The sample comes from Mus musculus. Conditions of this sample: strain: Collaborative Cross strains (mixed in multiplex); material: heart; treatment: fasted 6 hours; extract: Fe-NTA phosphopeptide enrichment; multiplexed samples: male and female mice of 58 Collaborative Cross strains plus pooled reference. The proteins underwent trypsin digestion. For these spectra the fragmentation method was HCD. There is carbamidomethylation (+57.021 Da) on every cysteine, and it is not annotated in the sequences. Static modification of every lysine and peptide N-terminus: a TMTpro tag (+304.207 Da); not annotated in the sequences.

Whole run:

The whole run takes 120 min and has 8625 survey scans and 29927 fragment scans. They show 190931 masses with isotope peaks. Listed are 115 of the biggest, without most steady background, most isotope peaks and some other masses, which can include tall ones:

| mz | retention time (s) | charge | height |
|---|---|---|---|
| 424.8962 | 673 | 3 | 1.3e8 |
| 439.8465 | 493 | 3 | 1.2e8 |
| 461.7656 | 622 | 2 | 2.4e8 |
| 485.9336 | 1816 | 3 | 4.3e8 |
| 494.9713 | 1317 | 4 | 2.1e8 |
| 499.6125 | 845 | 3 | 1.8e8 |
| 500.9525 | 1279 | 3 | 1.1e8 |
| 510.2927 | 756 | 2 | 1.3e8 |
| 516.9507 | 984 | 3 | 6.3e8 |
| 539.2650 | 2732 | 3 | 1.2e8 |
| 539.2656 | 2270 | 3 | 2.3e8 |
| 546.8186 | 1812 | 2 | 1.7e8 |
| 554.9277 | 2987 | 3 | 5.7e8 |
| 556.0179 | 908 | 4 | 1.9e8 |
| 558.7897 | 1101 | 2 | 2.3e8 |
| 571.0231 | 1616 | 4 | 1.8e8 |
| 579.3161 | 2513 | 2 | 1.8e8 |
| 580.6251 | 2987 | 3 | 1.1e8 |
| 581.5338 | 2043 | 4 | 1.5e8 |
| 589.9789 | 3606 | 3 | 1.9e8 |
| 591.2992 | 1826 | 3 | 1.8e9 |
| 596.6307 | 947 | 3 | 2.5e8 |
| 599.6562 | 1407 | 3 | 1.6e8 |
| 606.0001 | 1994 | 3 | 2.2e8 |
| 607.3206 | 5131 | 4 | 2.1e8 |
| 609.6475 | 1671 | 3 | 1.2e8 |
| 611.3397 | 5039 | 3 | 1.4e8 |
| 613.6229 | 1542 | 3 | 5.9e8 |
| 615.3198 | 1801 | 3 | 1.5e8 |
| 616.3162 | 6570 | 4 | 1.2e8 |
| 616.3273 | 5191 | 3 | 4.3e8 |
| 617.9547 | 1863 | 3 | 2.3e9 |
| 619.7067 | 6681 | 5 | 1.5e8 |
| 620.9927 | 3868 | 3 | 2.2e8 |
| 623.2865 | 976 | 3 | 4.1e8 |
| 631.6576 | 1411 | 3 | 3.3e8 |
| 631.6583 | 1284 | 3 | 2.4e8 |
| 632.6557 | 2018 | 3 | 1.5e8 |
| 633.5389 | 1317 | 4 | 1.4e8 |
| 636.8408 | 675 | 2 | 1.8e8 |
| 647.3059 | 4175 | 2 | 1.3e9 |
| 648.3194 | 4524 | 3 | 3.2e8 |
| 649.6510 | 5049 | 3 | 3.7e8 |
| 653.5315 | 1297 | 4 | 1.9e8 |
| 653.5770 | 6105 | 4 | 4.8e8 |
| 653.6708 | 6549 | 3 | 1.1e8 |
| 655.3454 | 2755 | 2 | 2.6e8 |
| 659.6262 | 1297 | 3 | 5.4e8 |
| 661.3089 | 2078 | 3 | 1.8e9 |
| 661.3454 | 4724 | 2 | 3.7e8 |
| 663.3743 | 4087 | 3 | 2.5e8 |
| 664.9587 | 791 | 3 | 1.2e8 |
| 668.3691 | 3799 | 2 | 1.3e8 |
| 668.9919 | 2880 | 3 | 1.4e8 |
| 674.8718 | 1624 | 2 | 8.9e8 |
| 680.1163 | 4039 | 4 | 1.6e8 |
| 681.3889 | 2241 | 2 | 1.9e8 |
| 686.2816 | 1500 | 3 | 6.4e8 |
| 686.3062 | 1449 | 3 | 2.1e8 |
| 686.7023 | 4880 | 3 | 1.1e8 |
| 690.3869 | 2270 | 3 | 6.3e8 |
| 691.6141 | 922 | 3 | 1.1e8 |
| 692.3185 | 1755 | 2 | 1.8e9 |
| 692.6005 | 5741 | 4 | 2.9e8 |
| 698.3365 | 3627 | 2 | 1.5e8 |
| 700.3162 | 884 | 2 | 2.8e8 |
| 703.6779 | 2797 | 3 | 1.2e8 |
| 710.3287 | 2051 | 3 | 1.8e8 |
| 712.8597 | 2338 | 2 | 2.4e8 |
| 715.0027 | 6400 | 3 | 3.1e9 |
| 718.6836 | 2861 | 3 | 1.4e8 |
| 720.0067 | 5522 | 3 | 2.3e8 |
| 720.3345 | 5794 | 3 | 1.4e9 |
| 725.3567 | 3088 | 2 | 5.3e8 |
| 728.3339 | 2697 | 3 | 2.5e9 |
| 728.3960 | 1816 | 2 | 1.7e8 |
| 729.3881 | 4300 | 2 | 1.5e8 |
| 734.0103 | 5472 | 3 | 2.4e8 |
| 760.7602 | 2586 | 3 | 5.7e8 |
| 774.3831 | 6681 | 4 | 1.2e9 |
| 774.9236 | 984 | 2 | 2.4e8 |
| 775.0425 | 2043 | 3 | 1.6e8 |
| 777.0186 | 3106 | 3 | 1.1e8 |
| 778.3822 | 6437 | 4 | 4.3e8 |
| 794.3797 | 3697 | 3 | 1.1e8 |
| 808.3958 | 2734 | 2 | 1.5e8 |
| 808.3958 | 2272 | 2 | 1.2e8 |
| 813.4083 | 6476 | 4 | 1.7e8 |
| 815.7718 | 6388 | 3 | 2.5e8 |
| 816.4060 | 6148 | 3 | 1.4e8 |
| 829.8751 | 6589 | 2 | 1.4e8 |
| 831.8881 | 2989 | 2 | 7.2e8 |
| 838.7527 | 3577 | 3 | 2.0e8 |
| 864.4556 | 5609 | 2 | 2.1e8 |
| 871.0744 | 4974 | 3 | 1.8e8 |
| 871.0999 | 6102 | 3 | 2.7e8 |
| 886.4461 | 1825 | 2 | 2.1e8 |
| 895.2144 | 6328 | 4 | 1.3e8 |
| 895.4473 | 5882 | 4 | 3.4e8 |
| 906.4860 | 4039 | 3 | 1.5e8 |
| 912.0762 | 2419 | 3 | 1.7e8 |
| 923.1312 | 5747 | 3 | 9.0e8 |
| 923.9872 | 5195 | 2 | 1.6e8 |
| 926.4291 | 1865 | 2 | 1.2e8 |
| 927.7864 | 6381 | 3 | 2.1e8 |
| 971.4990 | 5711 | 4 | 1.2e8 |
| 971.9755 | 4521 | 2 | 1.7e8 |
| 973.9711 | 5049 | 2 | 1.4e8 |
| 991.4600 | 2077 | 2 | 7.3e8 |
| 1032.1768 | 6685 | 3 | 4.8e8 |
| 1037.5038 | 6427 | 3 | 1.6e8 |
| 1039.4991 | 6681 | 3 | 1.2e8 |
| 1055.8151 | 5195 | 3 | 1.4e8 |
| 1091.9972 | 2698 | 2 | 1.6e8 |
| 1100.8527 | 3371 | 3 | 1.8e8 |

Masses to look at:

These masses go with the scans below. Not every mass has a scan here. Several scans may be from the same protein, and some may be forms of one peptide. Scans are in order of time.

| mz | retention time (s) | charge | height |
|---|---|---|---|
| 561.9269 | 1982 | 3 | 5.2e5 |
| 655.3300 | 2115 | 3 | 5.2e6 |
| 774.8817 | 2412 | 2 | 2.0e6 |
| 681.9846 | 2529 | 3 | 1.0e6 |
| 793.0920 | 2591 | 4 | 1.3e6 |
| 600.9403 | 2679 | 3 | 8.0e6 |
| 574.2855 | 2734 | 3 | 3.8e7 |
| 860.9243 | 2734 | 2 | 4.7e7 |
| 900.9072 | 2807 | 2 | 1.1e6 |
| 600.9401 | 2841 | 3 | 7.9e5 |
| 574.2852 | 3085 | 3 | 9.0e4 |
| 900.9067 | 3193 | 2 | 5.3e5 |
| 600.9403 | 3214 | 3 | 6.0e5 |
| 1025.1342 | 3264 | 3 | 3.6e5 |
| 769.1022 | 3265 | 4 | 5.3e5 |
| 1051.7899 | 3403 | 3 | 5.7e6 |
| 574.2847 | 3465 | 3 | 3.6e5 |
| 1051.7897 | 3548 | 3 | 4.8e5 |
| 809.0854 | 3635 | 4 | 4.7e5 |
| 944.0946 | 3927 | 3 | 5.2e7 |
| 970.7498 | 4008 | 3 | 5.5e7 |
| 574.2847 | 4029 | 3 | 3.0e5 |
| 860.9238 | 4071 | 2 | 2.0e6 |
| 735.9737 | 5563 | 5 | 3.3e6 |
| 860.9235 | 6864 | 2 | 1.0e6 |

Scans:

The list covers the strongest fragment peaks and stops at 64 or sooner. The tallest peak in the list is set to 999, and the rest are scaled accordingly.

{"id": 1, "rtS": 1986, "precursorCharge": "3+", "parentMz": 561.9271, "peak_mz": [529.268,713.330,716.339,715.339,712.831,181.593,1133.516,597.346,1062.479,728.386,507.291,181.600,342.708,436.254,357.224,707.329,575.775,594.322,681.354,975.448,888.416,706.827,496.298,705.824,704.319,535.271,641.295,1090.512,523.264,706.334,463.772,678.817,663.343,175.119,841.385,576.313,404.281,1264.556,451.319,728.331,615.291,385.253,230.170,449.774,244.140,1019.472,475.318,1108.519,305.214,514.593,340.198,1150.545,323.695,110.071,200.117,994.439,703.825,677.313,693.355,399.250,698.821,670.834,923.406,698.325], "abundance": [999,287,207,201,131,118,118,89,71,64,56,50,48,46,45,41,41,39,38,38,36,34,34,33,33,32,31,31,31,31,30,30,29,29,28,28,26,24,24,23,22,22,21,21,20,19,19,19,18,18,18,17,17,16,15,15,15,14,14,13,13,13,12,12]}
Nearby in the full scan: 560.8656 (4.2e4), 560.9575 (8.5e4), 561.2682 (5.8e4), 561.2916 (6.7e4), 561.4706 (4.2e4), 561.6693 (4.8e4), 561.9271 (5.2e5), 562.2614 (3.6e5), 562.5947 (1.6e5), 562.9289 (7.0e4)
Proposed sequence: MASSCMTRLS(+79.97)R
Match probability: 95%
Peak identities:
  175.119 y1
  436.254 b1
  507.291 b2
  594.322 b3
  681.354 b4
  841.385 b5
  615.291 b8^2+
  244.140 y2-H3PO4
  357.224 y3-H3PO4
  1150.545 y10-H3PO4
  575.775 y10-H3PO4^2+
  576.313 b3-H2O
  663.343 b4-H2O
  529.268 precursor-H3PO4^3+
  305.214 cleaved tag

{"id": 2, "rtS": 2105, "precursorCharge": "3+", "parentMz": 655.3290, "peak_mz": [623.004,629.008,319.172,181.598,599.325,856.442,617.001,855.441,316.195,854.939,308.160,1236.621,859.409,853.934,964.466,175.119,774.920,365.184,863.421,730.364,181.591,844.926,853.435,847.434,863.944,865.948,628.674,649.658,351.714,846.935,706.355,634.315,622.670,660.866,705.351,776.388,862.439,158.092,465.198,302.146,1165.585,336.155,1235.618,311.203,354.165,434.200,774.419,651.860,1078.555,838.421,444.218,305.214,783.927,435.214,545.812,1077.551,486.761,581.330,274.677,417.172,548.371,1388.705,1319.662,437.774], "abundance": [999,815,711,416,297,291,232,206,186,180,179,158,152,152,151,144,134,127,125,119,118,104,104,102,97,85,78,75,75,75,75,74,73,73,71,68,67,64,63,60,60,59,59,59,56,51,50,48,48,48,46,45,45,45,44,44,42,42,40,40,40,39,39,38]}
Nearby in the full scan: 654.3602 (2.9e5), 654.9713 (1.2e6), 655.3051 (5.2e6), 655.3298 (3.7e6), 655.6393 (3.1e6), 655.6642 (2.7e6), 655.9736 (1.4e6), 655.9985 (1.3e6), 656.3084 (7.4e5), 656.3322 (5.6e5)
Proposed sequence: SRT(+79.97)ASLTSAASIDGSR
Match probability: 80%
Could also be: S(+79.97)RTASLTSAASIDGSR - 15%
Peak identities for the first candidate:
  175.119 y1
  319.172 y3
  434.200 y4
  634.315 y6
  705.351 y7
  776.388 y8
  863.421 y9
  964.466 y10
  1077.551 y11
  1235.618 y13
  274.677 b2^2+
  365.184 b3^2+
  444.218 b5^2+
  158.092 y1-NH3
  302.146 y3-NH3
  417.172 y4-NH3
  316.195 b3-H3PO4^2+
  351.714 b4-H3PO4^2+
  435.214 b5-H2O^2+
  545.812 b8-H3PO4^2+
  581.330 b9-H3PO4^2+
  774.419 b13-H3PO4^2+
  622.670 precursor-H3PO4^3+
  649.658 precursor-NH3^3+
  305.214 cleaved tag
  1078.555 y11 iso1

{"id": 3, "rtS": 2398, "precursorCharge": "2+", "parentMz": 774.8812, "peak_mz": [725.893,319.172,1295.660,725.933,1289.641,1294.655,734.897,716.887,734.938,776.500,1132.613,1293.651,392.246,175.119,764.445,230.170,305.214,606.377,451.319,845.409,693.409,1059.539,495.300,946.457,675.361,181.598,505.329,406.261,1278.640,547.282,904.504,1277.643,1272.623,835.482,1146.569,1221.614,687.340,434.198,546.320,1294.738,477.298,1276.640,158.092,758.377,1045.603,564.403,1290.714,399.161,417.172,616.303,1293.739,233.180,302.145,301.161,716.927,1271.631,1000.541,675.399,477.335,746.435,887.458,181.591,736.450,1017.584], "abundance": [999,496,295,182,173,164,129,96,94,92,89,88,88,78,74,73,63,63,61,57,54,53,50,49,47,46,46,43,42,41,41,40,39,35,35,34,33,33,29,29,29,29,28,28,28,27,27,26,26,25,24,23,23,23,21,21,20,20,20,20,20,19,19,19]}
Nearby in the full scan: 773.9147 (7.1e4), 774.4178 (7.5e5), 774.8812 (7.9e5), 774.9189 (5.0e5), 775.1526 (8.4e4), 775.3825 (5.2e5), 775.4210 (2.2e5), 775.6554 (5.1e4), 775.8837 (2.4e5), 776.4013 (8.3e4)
Proposed sequence: SLTSAAS(+79.97)IDGSR
Match probability: 99%
Peak identities:
  175.119 y1
  319.172 y3
  434.198 y4
  547.282 y5
  392.246 b1
  505.329 b2
  606.377 b3
  693.409 b4
  764.445 b5
  835.482 b6
  158.092 y1-NH3
  301.161 y3-H2O
  302.145 y3-NH3
  417.172 y4-NH3
  616.303 y6-H3PO4
  687.340 y7-H3PO4
  758.377 y8-H3PO4
  845.409 y9-H3PO4
  946.457 y10-H3PO4
  1059.539 y11-H3PO4
  675.399 b4-H2O
  746.435 b5-H2O
  904.504 b7-H3PO4
  1017.584 b8-H3PO4
  1132.613 b9-H3PO4
  477.335 a2
  736.450 a5
  725.893 precursor-H3PO4^2+
  305.214 cleaved tag

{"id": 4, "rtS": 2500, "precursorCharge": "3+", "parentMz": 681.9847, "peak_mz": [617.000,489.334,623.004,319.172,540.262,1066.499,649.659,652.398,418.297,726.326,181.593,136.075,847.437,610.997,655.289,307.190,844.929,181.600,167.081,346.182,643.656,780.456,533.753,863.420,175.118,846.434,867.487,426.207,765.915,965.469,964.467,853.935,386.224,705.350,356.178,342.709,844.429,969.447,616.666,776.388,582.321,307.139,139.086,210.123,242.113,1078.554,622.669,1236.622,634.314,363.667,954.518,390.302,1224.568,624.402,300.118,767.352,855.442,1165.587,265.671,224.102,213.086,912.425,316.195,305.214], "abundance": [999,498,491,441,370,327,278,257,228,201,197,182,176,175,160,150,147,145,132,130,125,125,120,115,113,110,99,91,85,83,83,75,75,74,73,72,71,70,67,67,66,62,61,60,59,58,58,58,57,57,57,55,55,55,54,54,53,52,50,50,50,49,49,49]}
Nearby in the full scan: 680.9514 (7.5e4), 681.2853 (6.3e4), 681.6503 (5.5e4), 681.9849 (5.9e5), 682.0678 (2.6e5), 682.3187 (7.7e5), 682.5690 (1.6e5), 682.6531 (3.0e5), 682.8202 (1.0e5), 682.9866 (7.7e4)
Proposed sequence: S(+79.97)RTAS(+79.97)LTSAASIDGSR
Match probability: 55%
Could also be: S(+79.97)RT(+79.97)ASLTSAASIDGSR - 30%
Peak identities for the first candidate:
  175.118 y1
  319.172 y3
  634.314 y6
  705.350 y7
  776.388 y8
  863.420 y9
  964.467 y10
  265.671 b2-H3PO4^2+
  316.195 b3-H3PO4^2+
  356.178 b3-H2O^2+
  305.214 cleaved tag
  965.469 y10 iso1

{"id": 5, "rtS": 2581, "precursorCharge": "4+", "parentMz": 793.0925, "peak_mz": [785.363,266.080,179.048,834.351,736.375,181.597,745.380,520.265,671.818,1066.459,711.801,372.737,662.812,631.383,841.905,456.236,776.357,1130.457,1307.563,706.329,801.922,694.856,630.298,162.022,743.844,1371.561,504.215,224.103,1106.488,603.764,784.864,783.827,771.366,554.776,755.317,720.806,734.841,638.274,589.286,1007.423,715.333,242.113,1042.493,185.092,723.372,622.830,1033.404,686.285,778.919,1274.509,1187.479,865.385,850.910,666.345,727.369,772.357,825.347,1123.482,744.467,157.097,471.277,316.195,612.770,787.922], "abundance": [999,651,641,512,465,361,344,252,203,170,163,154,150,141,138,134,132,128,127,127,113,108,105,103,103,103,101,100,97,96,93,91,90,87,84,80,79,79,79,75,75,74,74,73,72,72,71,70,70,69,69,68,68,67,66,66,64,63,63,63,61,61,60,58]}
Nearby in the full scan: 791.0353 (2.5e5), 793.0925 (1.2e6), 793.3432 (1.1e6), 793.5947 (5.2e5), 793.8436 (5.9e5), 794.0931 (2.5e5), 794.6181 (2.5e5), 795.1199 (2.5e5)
Proposed sequence: S(+79.97)RTLS(+79.97)QSSESGTLPSGPPGHTM(+15.99)EVSC
Match probability: 75%
Could also be: SRT(+79.97)LS(+79.97)QSSESGTLPSGPPGHTM(+15.99)EVSC - 25%
Peak identities for the first candidate:
  179.048 y1
  266.080 y2
  1033.404 y9
  1130.457 y10
  1187.479 y11
  1274.509 y12
  1371.561 y13
  686.285 y13^2+
  865.385 y17^2+
  612.770 b7^2+
  720.806 b9^2+
  1066.459 y10-CH4SO
  1123.482 y11-CH4SO
  1307.563 y13-CH4SO
  631.383 b3-H3PO4
  316.195 b3-H3PO4^2+
  744.467 b4-H3PO4
  372.737 b4-H3PO4^2+
  456.236 b5-H3PO4^2+
  520.265 b6-H3PO4^2+
  603.764 b7-H2O^2+
  671.818 b9-H3PO4^2+
  711.801 b9-H2O^2+
  715.333 b10-H3PO4^2+
  755.317 b10-H2O^2+
  743.844 b11-H3PO4^2+
  783.827 b11-H2O^2+
  834.351 b12-H2O^2+
  850.910 b13-H3PO4^2+
  157.097 internal-PS-CO
  185.092 internal-PS
  224.103 internal-PSG-H2O
  242.113 internal-PSG

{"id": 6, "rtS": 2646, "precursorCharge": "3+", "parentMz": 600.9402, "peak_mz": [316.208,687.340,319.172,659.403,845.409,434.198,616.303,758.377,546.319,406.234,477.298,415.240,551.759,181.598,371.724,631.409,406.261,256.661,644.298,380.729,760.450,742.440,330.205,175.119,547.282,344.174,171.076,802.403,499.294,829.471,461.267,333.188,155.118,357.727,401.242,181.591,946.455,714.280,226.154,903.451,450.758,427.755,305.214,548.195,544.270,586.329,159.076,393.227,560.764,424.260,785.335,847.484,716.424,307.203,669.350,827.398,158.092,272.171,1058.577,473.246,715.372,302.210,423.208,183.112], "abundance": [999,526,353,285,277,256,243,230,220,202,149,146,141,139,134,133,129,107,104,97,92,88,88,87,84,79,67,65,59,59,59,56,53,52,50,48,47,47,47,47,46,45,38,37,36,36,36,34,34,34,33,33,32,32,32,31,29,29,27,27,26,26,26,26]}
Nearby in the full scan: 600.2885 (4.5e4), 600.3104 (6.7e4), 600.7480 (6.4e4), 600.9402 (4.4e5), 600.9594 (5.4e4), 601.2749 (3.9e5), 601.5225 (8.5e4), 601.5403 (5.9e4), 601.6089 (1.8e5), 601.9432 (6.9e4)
Relative to scan 3, the neutral mass is about 252.05 Da heavier. The peaks in common include scan 3's y1, y3, y4 and y5. Moved by the same mass: that scan's b1 to 644.298 (b3 here).
Proposed sequence: TAS(+79.97)LTSAAS(+79.97)IDGSR
Match probability: 99%
Peak identities:
  175.119 y1
  319.172 y3
  434.198 y4
  547.282 y5
  714.280 y6
  406.261 b1
  477.298 b2
  644.298 b3
  158.092 y1-NH3
  687.340 y7-H3PO4
  344.174 y7-H3PO4^2+
  758.377 y8-H3PO4
  845.409 y9-H3PO4
  423.208 y9-H3PO4^2+
  946.455 y10-H3PO4
  546.319 b3-H3PO4
  659.403 b4-H3PO4
  760.450 b5-H3PO4
  847.484 b6-H3PO4
  616.303 a3
  159.076 internal-SA
  305.214 cleaved tag

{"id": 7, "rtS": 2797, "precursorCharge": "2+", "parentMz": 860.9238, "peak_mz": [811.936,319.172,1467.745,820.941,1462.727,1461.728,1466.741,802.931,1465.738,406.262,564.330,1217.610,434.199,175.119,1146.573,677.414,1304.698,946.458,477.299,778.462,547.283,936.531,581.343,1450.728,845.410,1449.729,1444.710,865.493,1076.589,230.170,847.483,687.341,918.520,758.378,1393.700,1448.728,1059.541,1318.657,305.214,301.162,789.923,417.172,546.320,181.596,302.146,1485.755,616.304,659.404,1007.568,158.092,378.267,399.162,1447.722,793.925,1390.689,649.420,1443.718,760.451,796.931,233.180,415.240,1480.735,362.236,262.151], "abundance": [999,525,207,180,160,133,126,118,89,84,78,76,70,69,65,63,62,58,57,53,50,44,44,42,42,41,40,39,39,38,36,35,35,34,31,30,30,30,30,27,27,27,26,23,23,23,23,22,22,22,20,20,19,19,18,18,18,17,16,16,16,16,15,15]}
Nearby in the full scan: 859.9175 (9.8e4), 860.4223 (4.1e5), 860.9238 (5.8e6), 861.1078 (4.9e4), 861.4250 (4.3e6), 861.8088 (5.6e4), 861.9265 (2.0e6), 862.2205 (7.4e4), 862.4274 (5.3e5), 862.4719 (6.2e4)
Relative to scan 6, this peptide measures about 79.97 Da lighter. Shared peaks include that scan's b1, b2, y1, y3, y4 and y5. Shifted by that mass: that scan's b3 to 564.330.
Proposed sequence: TASLTSAAS(+79.97)IDGSR
Match probability: 99%
Peak identities:
  175.119 y1
  262.151 y2
  319.172 y3
  434.199 y4
  547.283 y5
  406.262 b1
  477.299 b2
  564.330 b3
  677.414 b4
  778.462 b5
  865.493 b6
  936.531 b7
  1007.568 b8
  158.092 y1-NH3
  301.162 y3-H2O
  302.146 y3-NH3
  417.172 y4-NH3
  616.304 y6-H3PO4
  687.341 y7-H3PO4
  758.378 y8-H3PO4
  845.410 y9-H3PO4
  946.458 y10-H3PO4
  1059.541 y11-H3PO4
  1146.573 y12-H3PO4
  1217.610 y13-H3PO4
  546.320 b3-H2O
  659.404 b4-H2O
  760.451 b5-H2O
  847.483 b6-H2O
  918.520 b7-H2O
  1076.589 b9-H3PO4
  1304.698 b11-H3PO4
  378.267 a1
  649.420 a4
  811.936 precursor-H3PO4^2+
  305.214 cleaved tag

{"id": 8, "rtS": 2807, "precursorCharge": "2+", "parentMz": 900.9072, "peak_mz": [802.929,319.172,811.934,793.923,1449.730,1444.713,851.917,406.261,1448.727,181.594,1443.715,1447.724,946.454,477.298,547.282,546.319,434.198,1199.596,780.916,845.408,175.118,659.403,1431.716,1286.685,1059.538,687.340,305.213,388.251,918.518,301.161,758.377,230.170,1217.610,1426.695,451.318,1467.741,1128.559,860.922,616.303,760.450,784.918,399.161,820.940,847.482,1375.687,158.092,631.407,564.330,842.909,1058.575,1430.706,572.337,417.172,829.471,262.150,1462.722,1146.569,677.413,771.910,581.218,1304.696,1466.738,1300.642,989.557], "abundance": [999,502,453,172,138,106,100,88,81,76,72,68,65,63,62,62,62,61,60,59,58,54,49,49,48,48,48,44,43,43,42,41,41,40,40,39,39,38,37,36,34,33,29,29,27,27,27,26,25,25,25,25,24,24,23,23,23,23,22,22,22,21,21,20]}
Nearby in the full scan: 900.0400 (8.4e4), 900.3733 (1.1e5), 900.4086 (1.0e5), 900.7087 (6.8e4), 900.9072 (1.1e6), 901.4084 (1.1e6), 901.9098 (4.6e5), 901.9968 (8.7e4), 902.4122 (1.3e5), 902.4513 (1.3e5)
Same neutral mass as scan 6, in a different charge state, but 3 min later. The peaks in common include scan 6's b1, b2, y1, y3, y4 and y5.
Proposed sequence: TAS(+79.97)LTSAAS(+79.97)IDGSR
Match probability: 80%
Could also be: T(+79.97)ASLTSAAS(+79.97)IDGSR - 15%
Peak identities for the first candidate:
  175.118 y1
  262.150 y2
  319.172 y3
  434.198 y4
  547.282 y5
  406.261 b1
  477.298 b2
  158.092 y1-NH3
  301.161 y3-H2O
  417.172 y4-NH3
  687.340 y7-H3PO4
  758.377 y8-H3PO4
  845.408 y9-H3PO4
  946.454 y10-H3PO4
  1059.538 y11-H3PO4
  546.319 b3-H3PO4
  659.403 b4-H3PO4
  760.450 b5-H3PO4
  847.482 b6-H3PO4
  918.518 b7-H3PO4
  989.557 b8-H3PO4
  616.303 a3
  851.917 precursor-H3PO4^2+
  305.213 cleaved tag

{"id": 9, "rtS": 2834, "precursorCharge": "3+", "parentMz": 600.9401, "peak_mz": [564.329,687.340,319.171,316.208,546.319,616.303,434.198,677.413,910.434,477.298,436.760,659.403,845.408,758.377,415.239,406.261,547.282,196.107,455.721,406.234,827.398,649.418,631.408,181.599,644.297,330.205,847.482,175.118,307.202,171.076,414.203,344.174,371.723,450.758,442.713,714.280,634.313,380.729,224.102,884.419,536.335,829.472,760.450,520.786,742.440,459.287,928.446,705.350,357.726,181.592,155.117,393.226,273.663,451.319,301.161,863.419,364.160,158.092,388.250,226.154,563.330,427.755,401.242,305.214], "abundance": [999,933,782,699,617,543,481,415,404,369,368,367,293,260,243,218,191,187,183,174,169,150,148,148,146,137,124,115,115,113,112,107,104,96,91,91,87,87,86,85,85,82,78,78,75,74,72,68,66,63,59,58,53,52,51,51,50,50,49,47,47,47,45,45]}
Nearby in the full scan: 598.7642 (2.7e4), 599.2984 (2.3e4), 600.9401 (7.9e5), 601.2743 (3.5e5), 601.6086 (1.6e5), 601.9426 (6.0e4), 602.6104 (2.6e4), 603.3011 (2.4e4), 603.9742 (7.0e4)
The same precursor as scan 6, but 3 min later. Recurring here: that scan's b1, b2, b3, y1, y3, y4, y5 and y6.
Proposed sequence: TAS(+79.97)LTSAAS(+79.97)IDGSR
Match probability: 80%
Could also be: TASLT(+79.97)SAAS(+79.97)IDGSR - 20%
Peak identities for the first candidate:
  175.118 y1
  319.171 y3
  434.198 y4
  547.282 y5
  714.280 y6
  406.261 b1
  477.298 b2
  644.297 b3
  158.092 y1-NH3
  301.161 y3-H2O
  687.340 y7-H3PO4
  344.174 y7-H3PO4^2+
  758.377 y8-H3PO4
  845.408 y9-H3PO4
  459.287 b2-H2O
  546.319 b3-H3PO4
  659.403 b4-H3PO4
  760.450 b5-H3PO4
  847.482 b6-H3PO4
  616.303 a3
  305.214 cleaved tag

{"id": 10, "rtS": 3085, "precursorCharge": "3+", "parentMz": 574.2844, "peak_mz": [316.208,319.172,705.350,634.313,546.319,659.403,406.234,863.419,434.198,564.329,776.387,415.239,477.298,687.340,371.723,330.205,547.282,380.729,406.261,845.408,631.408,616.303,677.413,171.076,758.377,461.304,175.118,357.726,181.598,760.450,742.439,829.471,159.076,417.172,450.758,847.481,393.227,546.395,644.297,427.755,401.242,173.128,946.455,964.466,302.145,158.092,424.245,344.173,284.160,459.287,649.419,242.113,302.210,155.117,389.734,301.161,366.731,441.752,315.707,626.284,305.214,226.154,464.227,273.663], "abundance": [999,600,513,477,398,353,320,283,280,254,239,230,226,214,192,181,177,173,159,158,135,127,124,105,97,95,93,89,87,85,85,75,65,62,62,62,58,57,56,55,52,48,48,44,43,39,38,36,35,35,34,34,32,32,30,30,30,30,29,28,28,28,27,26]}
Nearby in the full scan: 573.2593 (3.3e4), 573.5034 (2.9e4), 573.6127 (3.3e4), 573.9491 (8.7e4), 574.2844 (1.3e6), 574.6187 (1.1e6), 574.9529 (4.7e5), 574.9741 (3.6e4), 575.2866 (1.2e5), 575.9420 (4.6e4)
Same neutral mass as scan 7, in a different charge state, but 5 min later. A modification may sit on another residue here, which would move the fragments between the two sites. Recurring here: scan 7's b1, b2, y1, y3, y4 and y5.
Proposed sequence: TAS(+79.97)LTSAASIDGSR
Match probability: 95%
Peak identities:
  175.118 y1
  319.172 y3
  434.198 y4
  547.282 y5
  634.313 y6
  705.350 y7
  776.387 y8
  863.419 y9
  964.466 y10
  406.261 b1
  477.298 b2
  644.297 b3
  158.092 y1-NH3
  301.161 y3-H2O
  302.145 y3-NH3
  417.172 y4-NH3
  687.340 y7-H2O
  344.173 y7-H2O^2+
  758.377 y8-H2O
  845.408 y9-H2O
  946.455 y10-H2O
  459.287 b2-H2O
  546.319 b3-H3PO4
  626.284 b3-H2O
  659.403 b4-H3PO4
  760.450 b5-H3PO4
  847.481 b6-H3PO4
  616.303 a3
  159.076 internal-SA
  305.214 cleaved tag

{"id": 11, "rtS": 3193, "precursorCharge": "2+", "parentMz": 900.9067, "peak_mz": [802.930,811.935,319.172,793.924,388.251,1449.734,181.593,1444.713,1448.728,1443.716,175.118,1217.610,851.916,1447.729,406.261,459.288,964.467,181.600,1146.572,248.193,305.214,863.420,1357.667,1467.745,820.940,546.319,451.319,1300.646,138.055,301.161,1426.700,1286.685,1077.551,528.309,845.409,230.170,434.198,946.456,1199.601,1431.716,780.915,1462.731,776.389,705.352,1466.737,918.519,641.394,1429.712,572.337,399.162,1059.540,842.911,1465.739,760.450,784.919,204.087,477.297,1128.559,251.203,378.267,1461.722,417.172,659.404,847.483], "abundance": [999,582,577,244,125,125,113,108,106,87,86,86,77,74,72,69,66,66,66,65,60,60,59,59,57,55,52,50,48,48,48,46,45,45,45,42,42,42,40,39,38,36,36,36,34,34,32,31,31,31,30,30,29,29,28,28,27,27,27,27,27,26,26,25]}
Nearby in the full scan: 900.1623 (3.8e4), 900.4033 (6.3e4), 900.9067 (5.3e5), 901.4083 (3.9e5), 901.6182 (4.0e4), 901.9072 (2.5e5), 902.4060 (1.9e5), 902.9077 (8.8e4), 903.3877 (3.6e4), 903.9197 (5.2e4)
Proposed sequence: T(+79.97)ASLTS(+79.97)AASIDGSR
Match probability: 45%
Could also be: T(+79.97)ASLTSAAS(+79.97)IDGSR - 25%; TAS(+79.97)LTS(+79.97)AASIDGSR - 15%; TAS(+79.97)LTSAAS(+79.97)IDGSR - 10%
Peak identities for the first candidate:
  175.118 y1
  319.172 y3
  434.198 y4
  705.352 y7
  776.389 y8
  301.161 y3-H2O
  417.172 y4-NH3
  845.409 y9-H3PO4
  946.456 y10-H3PO4
  1059.540 y11-H3PO4
  1146.572 y12-H3PO4
  1217.610 y13-H3PO4
  459.288 b2-H3PO4
  546.319 b3-H3PO4
  659.404 b4-H3PO4
  760.450 b5-H3PO4
  851.916 precursor-H3PO4^2+
  305.214 cleaved tag

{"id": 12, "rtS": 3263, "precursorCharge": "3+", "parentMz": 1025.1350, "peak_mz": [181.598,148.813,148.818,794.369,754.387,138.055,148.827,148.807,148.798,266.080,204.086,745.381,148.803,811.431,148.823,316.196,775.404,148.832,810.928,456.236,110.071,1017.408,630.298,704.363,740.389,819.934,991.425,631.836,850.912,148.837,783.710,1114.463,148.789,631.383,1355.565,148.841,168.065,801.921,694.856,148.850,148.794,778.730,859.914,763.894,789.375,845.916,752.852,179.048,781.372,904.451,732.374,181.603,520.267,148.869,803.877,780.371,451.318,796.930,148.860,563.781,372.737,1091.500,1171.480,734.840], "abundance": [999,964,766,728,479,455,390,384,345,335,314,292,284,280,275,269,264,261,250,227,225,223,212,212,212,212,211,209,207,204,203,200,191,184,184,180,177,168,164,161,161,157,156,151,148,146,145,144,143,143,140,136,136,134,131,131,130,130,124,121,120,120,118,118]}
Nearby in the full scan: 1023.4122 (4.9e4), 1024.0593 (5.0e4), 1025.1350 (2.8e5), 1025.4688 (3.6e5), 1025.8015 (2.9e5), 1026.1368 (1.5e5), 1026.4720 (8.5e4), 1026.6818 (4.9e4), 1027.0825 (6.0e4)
Proposed sequence: S(+79.97)RTLSQSSESGTLPSGPPGHTMEVSC
Match probability: 60%
Could also be: SRT(+79.97)LSQSSESGTLPSGPPGHTMEVSC - 25%
Peak identities for the first candidate:
  179.048 y1
  266.080 y2
  1017.408 y9
  1114.463 y10
  1171.480 y11
  1355.565 y13
  734.840 y14^2+
  752.852 b11^2+
  859.914 b13^2+
  631.383 b3-H3PO4
  316.196 b3-H3PO4^2+
  372.737 b4-H3PO4^2+
  456.236 b5-H2O^2+
  520.267 b6-H2O^2+
  563.781 b7-H2O^2+
  631.836 b9-H3PO4^2+
  754.387 b12-H3PO4^2+
  794.369 b12-H2O^2+
  810.928 b13-H3PO4^2+
  850.912 b13-H2O^2+
  110.071 imm H
  811.431 b13-H3PO4^2+ iso1

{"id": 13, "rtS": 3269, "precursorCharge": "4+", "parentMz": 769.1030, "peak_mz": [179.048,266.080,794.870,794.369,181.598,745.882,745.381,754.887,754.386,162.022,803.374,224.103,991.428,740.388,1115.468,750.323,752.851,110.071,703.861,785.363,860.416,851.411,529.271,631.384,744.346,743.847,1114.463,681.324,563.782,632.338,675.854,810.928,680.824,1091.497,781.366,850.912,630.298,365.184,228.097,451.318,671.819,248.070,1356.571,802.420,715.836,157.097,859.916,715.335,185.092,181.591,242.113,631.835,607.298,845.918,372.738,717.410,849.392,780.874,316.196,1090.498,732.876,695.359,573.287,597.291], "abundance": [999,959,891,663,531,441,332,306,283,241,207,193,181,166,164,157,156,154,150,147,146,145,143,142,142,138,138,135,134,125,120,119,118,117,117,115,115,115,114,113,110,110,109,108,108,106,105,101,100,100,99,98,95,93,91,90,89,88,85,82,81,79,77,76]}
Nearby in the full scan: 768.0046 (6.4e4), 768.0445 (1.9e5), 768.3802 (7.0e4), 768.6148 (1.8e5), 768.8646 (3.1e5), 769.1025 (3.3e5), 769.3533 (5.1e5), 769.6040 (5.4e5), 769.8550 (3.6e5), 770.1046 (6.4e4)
Proposed sequence: S(+79.97)RTLSQSSESGTLPSGPPGHTMEVSC
Match probability: 60%
Could also be: SRT(+79.97)LSQSSESGTLPSGPPGHTMEVSC - 30%
Peak identities for the first candidate:
  179.048 y1
  266.080 y2
  1114.463 y10
  365.184 b3^2+
  529.271 b6^2+
  680.824 b9^2+
  752.851 b11^2+
  803.374 b12^2+
  859.916 b13^2+
  248.070 y2-H2O
  631.384 b3-H3PO4
  316.196 b3-H3PO4^2+
  372.738 b4-H3PO4^2+
  563.782 b7-H2O^2+
  607.298 b8-H2O^2+
  631.835 b9-H3PO4^2+
  671.819 b9-H2O^2+
  715.335 b10-H2O^2+
  703.861 b11-H3PO4^2+
  743.847 b11-H2O^2+
  754.386 b12-H3PO4^2+
  794.369 b12-H2O^2+
  810.928 b13-H3PO4^2+
  850.912 b13-H2O^2+
  851.411 b13-NH3^2+
  157.097 internal-PS-CO
  185.092 internal-PS
  224.103 internal-PSG-H2O
  242.113 internal-PSG
  110.071 imm H
  632.338 b9-H3PO4^2+ iso1
  681.324 b9^2+ iso1
  715.836 b10-H2O^2+ iso1
  744.346 b11-H2O^2+ iso1
  754.887 b12-H3PO4^2+ iso1
  794.870 b12-H2O^2+ iso1
  860.416 b13^2+ iso1
  1115.468 y10 iso1

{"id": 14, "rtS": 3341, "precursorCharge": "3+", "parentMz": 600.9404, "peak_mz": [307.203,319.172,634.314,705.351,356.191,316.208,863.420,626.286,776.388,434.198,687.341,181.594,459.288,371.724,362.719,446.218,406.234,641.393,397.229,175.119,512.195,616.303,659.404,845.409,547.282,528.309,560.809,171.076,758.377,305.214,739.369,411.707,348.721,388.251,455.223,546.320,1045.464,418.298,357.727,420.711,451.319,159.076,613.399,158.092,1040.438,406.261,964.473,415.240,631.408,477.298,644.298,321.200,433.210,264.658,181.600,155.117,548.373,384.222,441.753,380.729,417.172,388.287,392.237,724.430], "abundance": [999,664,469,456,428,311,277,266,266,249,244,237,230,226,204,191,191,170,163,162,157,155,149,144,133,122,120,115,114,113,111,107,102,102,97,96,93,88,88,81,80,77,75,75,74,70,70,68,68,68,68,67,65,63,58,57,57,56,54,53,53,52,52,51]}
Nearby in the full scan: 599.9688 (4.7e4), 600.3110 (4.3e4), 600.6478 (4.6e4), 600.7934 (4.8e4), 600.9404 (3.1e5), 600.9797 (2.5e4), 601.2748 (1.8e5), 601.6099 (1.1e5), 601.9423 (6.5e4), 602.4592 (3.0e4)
Proposed sequence: TAS(+79.97)LT(+79.97)SAASIDGSR
Match probability: 45%
Could also be: TAS(+79.97)LTS(+79.97)AASIDGSR - 35%; T(+79.97)ASLT(+79.97)SAASIDGSR - 10%; T(+79.97)ASLTS(+79.97)AASIDGSR - 5%
Peak identities for the first candidate:
  175.119 y1
  319.172 y3
  434.198 y4
  547.282 y5
  634.314 y6
  705.351 y7
  776.388 y8
  863.420 y9
  406.261 b1
  477.298 b2
  644.298 b3
  158.092 y1-NH3
  417.172 y4-NH3
  687.341 y7-H2O
  758.377 y8-H2O
  845.409 y9-H2O
  459.288 b2-H2O
  546.320 b3-H3PO4
  626.286 b3-H2O
  659.404 b4-H3PO4
  739.369 b4-H2O
  616.303 a3
  159.076 internal-SA
  305.214 cleaved tag

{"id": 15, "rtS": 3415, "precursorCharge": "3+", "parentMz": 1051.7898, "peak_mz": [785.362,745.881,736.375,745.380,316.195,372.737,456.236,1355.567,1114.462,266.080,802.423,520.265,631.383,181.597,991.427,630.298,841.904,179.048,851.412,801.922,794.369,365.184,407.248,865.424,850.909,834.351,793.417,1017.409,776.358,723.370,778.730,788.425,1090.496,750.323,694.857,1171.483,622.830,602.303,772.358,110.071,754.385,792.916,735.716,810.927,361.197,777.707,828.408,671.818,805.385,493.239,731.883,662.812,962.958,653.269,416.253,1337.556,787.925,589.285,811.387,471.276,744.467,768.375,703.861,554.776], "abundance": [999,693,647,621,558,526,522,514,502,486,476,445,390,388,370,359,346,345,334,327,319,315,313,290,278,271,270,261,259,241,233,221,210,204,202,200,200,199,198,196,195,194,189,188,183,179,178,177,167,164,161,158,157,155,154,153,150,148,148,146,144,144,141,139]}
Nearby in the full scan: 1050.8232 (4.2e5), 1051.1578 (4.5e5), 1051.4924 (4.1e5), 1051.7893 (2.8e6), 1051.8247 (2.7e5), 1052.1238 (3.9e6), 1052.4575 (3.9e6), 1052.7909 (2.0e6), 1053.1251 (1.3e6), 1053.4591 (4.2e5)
Proposed sequence: S(+79.97)RTLS(+79.97)QSSESGTLPSGPPGHTMEVSC
Match probability: 50%
Could also be: SRT(+79.97)LS(+79.97)QSSESGTLPSGPPGHTMEVSC - 40%
Peak identities for the first candidate:
  179.048 y1
  266.080 y2
  1017.409 y9
  1114.462 y10
  1171.483 y11
  1355.567 y13
  365.184 b3^2+
  1337.556 y13-H2O
  631.383 b3-H3PO4
  316.195 b3-H3PO4^2+
  744.467 b4-H3PO4
  372.737 b4-H3PO4^2+
  991.427 b5-H2O
  456.236 b5-H3PO4^2+
  520.265 b6-H3PO4^2+
  671.818 b9-H3PO4^2+
  794.369 b12-H3PO4^2+
  834.351 b12-H2O^2+
  850.909 b13-H3PO4^2+
  493.239 internal-PSGPPG
  653.269 internal-PGHTME
  110.071 imm H
  851.412 b13-H3PO4^2+ iso1

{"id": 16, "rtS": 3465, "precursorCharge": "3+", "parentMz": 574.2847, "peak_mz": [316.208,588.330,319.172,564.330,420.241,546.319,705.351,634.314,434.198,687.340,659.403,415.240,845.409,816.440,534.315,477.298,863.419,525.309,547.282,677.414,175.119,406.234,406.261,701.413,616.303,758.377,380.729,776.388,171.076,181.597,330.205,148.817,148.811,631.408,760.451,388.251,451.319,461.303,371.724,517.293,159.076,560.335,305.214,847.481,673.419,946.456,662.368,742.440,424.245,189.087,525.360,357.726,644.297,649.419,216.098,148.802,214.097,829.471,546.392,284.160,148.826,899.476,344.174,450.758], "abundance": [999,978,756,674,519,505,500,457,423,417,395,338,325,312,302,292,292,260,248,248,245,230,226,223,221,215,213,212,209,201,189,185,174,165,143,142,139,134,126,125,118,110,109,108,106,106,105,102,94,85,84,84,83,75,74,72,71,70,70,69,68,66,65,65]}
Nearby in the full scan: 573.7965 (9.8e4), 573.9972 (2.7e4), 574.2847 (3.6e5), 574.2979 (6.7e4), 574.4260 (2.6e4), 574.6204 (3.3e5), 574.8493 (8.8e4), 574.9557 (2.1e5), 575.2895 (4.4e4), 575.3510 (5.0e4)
Same neutral mass as scan 7, at another charge, but 11 min later. A modification may sit on another residue here, which would move the fragments between the two sites. Shared peaks include that scan's b1, b2, b3, b4, y1, y3, y4 and y5.
Proposed sequence: TASLT(+79.97)SAASIDGSR
Match probability: 70%
Could also be: TAS(+79.97)LTSAASIDGSR - 20%; TASLTS(+79.97)AASIDGSR - 10%
Peak identities for the first candidate:
  175.119 y1
  319.172 y3
  434.198 y4
  547.282 y5
  634.314 y6
  705.351 y7
  776.388 y8
  863.419 y9
  406.261 b1
  477.298 b2
  564.330 b3
  677.414 b4
  616.303 y6-H2O
  687.340 y7-H2O
  344.174 y7-H2O^2+
  758.377 y8-H2O
  845.409 y9-H2O
  946.456 y10-H3PO4
  546.319 b3-H2O
  659.403 b4-H2O
  760.451 b5-H3PO4
  847.481 b6-H3PO4
  649.419 a4
  159.076 internal-AS
  305.214 cleaved tag

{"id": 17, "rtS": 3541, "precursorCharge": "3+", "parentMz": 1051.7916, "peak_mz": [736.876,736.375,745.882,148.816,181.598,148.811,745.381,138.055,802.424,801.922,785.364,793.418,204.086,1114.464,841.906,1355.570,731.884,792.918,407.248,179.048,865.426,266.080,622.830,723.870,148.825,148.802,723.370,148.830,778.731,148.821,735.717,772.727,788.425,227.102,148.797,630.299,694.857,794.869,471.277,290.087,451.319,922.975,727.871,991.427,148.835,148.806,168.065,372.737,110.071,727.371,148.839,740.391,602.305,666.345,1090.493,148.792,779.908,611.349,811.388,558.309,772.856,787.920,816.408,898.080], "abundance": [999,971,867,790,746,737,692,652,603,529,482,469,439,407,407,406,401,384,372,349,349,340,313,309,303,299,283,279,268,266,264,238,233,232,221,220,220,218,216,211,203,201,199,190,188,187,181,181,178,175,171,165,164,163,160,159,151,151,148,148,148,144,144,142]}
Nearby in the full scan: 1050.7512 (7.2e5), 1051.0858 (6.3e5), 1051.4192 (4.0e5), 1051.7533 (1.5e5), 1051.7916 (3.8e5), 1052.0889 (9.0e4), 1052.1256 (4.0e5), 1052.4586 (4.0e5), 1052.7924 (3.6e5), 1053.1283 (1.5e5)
Proposed sequence: unassigned

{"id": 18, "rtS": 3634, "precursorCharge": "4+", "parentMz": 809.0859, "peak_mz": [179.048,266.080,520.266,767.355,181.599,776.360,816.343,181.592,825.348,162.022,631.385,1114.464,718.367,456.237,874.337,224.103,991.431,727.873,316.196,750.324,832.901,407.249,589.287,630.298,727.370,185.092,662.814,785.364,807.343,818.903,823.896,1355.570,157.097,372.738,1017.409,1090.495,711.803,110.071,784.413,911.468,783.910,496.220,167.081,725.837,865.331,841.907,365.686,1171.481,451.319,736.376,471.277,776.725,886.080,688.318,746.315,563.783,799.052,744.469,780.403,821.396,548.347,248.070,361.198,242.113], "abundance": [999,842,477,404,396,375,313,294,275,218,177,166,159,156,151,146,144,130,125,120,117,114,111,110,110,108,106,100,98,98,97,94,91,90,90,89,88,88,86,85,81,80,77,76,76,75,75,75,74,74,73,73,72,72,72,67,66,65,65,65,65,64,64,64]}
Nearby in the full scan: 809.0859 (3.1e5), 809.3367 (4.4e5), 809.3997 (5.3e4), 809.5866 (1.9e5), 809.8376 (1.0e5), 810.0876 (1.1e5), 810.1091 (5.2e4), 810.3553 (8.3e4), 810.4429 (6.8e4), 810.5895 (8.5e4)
Proposed sequence: SRT(+79.97)LS(+79.97)QSS(+79.97)ESGTLPSGPPGHTMEVSC
Match probability: 55%
Could also be: SRT(+79.97)LS(+79.97)QSSES(+79.97)GTLPSGPPGHTMEVSC - 10%; SRT(+79.97)LS(+79.97)QS(+79.97)SESGTLPSGPPGHTMEVSC - 10%; S(+79.97)RTLS(+79.97)QSS(+79.97)ESGTLPSGPPGHTMEVSC - 5%
Peak identities for the first candidate:
  179.048 y1
  266.080 y2
  1017.409 y9
  1114.464 y10
  1171.481 y11
  1355.570 y13
  548.347 b2
  248.070 y2-H2O
  631.385 b3-H3PO4
  316.196 b3-H3PO4^2+
  744.469 b4-H3PO4
  372.738 b4-H3PO4^2+
  911.468 b5-H3PO4
  991.431 b5-H2O
  456.237 b5-H3PO4^2+
  496.220 b5-H2O^2+
  520.266 b6-H3PO4^2+
  563.783 b7-H3PO4^2+
  711.803 b9-H3PO4^2+
  874.337 b12-H2O^2+
  157.097 internal-PS-CO
  167.081 internal-PS-H2O
  185.092 internal-PS
  224.103 internal-PSG-H2O
  242.113 internal-PSG
  110.071 imm H

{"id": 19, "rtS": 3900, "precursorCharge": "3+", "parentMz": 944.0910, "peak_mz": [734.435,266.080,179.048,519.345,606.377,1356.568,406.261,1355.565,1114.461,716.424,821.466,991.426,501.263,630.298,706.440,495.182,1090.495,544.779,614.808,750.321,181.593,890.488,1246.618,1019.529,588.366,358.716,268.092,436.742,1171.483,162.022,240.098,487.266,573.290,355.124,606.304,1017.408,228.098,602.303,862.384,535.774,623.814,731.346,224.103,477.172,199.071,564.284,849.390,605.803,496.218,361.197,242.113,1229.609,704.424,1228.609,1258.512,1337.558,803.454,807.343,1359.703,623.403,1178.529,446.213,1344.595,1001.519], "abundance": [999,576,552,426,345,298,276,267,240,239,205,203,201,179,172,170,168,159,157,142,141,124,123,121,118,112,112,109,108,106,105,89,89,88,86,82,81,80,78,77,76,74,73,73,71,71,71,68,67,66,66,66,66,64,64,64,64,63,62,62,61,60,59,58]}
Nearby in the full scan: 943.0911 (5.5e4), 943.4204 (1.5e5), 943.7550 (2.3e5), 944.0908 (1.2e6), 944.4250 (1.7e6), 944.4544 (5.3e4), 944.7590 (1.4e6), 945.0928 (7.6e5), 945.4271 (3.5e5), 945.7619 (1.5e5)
Proposed sequence: TLSQSS(+79.97)ESGTLPSGPPGHTMEVSC
Match probability: 80%
Could also be: TLSQSSES(+79.97)GTLPSGPPGHTMEVSC - 15%
Peak identities for the first candidate:
  179.048 y1
  266.080 y2
  1017.408 y9
  1114.461 y10
  1171.483 y11
  1258.512 y12
  1355.565 y13
  406.261 b1
  519.345 b2
  606.377 b3
  734.435 b4
  821.466 b5
  1337.558 y13-H2O
  588.366 b3-H2O
  716.424 b4-H2O
  803.454 b5-H2O
  890.488 b6-H3PO4
  1019.529 b7-H3PO4
  1344.595 b10-H2O
  706.440 a4
  224.103 internal-PSG-H2O
  242.113 internal-PSG
  1356.568 y13 iso1

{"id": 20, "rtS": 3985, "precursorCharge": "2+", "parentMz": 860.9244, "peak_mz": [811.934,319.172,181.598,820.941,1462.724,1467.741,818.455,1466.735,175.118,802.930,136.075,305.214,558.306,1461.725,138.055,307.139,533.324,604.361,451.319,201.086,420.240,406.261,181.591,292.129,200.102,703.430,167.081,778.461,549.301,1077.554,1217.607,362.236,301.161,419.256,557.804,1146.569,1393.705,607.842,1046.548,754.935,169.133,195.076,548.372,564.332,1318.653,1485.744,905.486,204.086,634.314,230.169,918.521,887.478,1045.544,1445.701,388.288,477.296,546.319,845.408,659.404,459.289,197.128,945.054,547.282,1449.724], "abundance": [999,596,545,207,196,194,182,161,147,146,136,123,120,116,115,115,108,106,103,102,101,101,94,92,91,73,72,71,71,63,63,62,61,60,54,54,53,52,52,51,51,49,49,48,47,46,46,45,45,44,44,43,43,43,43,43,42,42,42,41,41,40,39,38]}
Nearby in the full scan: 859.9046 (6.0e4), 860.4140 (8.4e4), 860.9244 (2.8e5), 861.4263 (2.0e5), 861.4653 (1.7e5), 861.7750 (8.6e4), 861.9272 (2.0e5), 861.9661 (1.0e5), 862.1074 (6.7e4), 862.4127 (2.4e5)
Same precursor as scan 7, but 20 min later. A modification may sit on another residue here, which would move the fragments between the two sites. The peaks in common include that scan's b1, b2, b3, b5, y1, y3 and y5.
Proposed sequence: TASLTS(+79.97)AASIDGSR
Match probability: 95%
Peak identities:
  175.118 y1
  319.172 y3
  547.282 y5
  634.314 y6
  406.261 b1
  477.296 b2
  564.332 b3
  778.461 b5
  301.161 y3-H2O
  845.408 y9-H3PO4
  1146.569 y12-H3PO4
  1217.607 y13-H3PO4
  459.289 b2-H2O
  546.319 b3-H2O
  659.404 b4-H2O
  918.521 b7-H3PO4
  811.934 precursor-H3PO4^2+
  305.214 cleaved tag

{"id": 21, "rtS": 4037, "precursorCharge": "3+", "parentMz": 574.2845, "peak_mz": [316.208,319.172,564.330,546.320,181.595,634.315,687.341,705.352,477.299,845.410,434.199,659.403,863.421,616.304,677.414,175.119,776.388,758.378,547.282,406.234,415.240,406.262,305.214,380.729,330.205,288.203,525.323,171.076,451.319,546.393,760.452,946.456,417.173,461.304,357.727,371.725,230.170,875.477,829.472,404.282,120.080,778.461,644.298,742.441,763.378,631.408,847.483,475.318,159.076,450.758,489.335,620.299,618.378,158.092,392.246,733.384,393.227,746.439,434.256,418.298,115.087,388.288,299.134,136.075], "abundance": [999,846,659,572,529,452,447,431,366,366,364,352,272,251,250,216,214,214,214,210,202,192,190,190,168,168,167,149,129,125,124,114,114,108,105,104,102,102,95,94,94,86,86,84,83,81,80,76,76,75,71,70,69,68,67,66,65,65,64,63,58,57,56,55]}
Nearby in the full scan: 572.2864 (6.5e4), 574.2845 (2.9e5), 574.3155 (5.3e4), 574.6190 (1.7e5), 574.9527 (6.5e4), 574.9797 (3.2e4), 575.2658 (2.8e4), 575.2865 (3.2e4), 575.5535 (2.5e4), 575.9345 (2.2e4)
The same precursor as scan 10, but 16 min later. A modification may sit on another residue here, which would move the fragments between the two sites. The peaks in common include that scan's b2, y1, y3, y4, y5, y6, y7 and y8.
Proposed sequence: TASLTS(+79.97)AASIDGSR
Match probability: 60%
Could also be: TASLT(+79.97)SAASIDGSR - 35%
Peak identities for the first candidate:
  175.119 y1
  319.172 y3
  434.199 y4
  547.282 y5
  634.315 y6
  705.352 y7
  776.388 y8
  406.262 b1
  477.299 b2
  564.330 b3
  677.414 b4
  778.461 b5
  158.092 y1-NH3
  417.173 y4-NH3
  616.304 y6-H2O
  687.341 y7-H2O
  758.378 y8-H2O
  845.410 y9-H3PO4
  946.456 y10-H3PO4
  546.320 b3-H2O
  659.403 b4-H2O
  760.452 b5-H2O
  847.483 b6-H3PO4
  159.076 internal-AS
  305.214 cleaved tag

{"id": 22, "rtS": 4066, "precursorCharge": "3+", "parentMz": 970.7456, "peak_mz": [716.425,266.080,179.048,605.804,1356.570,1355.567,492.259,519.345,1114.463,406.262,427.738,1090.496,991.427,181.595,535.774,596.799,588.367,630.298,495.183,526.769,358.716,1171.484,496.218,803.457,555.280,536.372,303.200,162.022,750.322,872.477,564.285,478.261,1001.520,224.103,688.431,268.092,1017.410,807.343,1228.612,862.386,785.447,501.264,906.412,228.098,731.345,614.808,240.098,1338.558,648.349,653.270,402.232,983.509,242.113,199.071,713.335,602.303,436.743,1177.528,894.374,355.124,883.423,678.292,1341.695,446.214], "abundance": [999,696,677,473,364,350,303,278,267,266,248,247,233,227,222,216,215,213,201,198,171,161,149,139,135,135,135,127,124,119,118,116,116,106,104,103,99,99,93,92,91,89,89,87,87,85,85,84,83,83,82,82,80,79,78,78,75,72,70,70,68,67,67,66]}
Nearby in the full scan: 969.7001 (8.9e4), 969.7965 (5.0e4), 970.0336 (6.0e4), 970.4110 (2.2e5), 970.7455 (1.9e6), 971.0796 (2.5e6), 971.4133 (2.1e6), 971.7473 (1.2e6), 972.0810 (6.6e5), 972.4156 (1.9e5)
Proposed sequence: TLS(+79.97)QSS(+79.97)ESGTLPSGPPGHTMEVSC
Match probability: 40%
Could also be: TLS(+79.97)QSSES(+79.97)GTLPSGPPGHTMEVSC - 35%; TLS(+79.97)QSSESGT(+79.97)LPSGPPGHTMEVSC - 10%
Peak identities for the first candidate:
  179.048 y1
  266.080 y2
  1017.410 y9
  1114.463 y10
  1171.484 y11
  1355.567 y13
  678.292 y13^2+
  406.262 b1
  519.345 b2
  588.367 b3-H3PO4
  716.425 b4-H3PO4
  803.457 b5-H3PO4
  883.423 b5-H2O
  224.103 internal-PSG-H2O
  242.113 internal-PSG
  653.270 internal-PGHTME
  1356.570 y13 iso1

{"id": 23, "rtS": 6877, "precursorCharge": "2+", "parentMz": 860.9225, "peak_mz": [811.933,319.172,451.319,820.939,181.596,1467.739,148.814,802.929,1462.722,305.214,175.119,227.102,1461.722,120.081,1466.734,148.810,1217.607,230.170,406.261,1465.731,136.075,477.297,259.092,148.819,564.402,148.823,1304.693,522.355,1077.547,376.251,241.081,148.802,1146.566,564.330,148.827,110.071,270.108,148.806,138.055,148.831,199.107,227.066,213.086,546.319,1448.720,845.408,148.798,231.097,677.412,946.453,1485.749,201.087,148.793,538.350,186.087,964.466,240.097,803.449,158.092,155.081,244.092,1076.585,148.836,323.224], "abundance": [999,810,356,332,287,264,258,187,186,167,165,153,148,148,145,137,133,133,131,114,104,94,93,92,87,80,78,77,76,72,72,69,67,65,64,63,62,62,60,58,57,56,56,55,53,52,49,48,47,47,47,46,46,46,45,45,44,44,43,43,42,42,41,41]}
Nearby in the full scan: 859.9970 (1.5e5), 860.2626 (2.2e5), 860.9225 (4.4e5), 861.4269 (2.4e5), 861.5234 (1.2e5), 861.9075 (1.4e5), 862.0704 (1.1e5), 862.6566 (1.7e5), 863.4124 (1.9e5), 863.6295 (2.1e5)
Same neutral mass as scan 10, at another charge, but 63 min later. A modification may sit on another residue here, which would move the fragments between the two sites. Shared peaks include that scan's b1, b2, y1 and y3.
Proposed sequence: TASLTS(+79.97)AASIDGSR
Match probability: 50%
Could also be: TASLTSAAS(+79.97)IDGSR - 40%; TASLT(+79.97)SAASIDGSR - 5%
Peak identities for the first candidate:
  175.119 y1
  319.172 y3
  406.261 b1
  477.297 b2
  564.330 b3
  677.412 b4
  158.092 y1-NH3
  845.408 y9-H3PO4
  946.453 y10-H3PO4
  1146.566 y12-H3PO4
  1217.607 y13-H3PO4
  546.319 b3-H2O
  1076.585 b9-H3PO4
  1304.693 b11-H3PO4
  811.933 precursor-H3PO4^2+
  305.214 cleaved tag

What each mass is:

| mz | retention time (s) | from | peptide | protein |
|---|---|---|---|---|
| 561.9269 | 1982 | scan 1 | MASSCMTRLS(+79.97)R | Ndrg2 |
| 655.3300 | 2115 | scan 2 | SRT(+79.97)ASLTSAASIDGSR (site uncertain) | Ndrg2 |
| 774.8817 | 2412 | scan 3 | SLTSAAS(+79.97)IDGSR | Ndrg2 |
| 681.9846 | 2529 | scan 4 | S(+79.97)RTAS(+79.97)LTSAASIDGSR (uncertain) | Ndrg2, if the peptide is right |
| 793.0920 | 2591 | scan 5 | S(+79.97)RTLS(+79.97)QSSESGTLPSGPPGHTM(+15.99)EVSC (site uncertain) | Ndrg2 |
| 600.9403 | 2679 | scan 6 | TAS(+79.97)LTSAAS(+79.97)IDGSR | Ndrg2 |
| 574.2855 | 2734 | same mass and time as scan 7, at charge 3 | TASLTSAAS(+79.97)IDGSR | Ndrg2 |
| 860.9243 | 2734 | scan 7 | TASLTSAAS(+79.97)IDGSR | Ndrg2 |
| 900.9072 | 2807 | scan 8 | TAS(+79.97)LTSAAS(+79.97)IDGSR (site uncertain) | Ndrg2 |
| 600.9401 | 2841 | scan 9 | TAS(+79.97)LTSAAS(+79.97)IDGSR (site uncertain) | Ndrg2 |
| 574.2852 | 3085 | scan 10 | TAS(+79.97)LTSAASIDGSR | Ndrg2 |
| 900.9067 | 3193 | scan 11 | T(+79.97)ASLTS(+79.97)AASIDGSR (site uncertain) | Ndrg2 |
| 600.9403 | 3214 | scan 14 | TAS(+79.97)LT(+79.97)SAASIDGSR (site uncertain) | Ndrg2 |
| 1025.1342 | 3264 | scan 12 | S(+79.97)RTLSQSSESGTLPSGPPGHTMEVSC (site uncertain) | Ndrg2 |
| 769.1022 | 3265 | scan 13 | S(+79.97)RTLSQSSESGTLPSGPPGHTMEVSC (site uncertain) | Ndrg2 |
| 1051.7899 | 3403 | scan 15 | S(+79.97)RTLS(+79.97)QSSESGTLPSGPPGHTMEVSC (site uncertain) | Ndrg2 |
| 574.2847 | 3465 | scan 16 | TASLT(+79.97)SAASIDGSR (site uncertain) | Ndrg2 |
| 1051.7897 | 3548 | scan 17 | unknown | - |
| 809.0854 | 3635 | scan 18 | SRT(+79.97)LS(+79.97)QSS(+79.97)ESGTLPSGPPGHTMEVSC (site uncertain) | Ndrg2 |
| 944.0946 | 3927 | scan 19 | TLSQSS(+79.97)ESGTLPSGPPGHTMEVSC (site uncertain) | Ndrg2 |
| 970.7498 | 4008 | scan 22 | TLS(+79.97)QSS(+79.97)ESGTLPSGPPGHTMEVSC (site uncertain) | Ndrg2 |
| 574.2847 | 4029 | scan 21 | TASLTS(+79.97)AASIDGSR (site uncertain) | Ndrg2 |
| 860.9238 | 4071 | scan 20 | TASLTS(+79.97)AASIDGSR | Ndrg2 |
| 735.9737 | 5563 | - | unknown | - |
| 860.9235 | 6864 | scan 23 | TASLTS(+79.97)AASIDGSR (site uncertain) | Ndrg2 |

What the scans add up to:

- Scans 1, 2, 3, 5, 6, 7, 8, 9, 10, 11, 12, 13, 14, 15, 16, 18, 19, 20, 21, 22 and 23: 6 peptides of Protein NDRG2 (Ndrg2, Q9QYG0). These scans cover residues 317-343 and 346-371 of its 371 residues. Scan 4 may belong here too.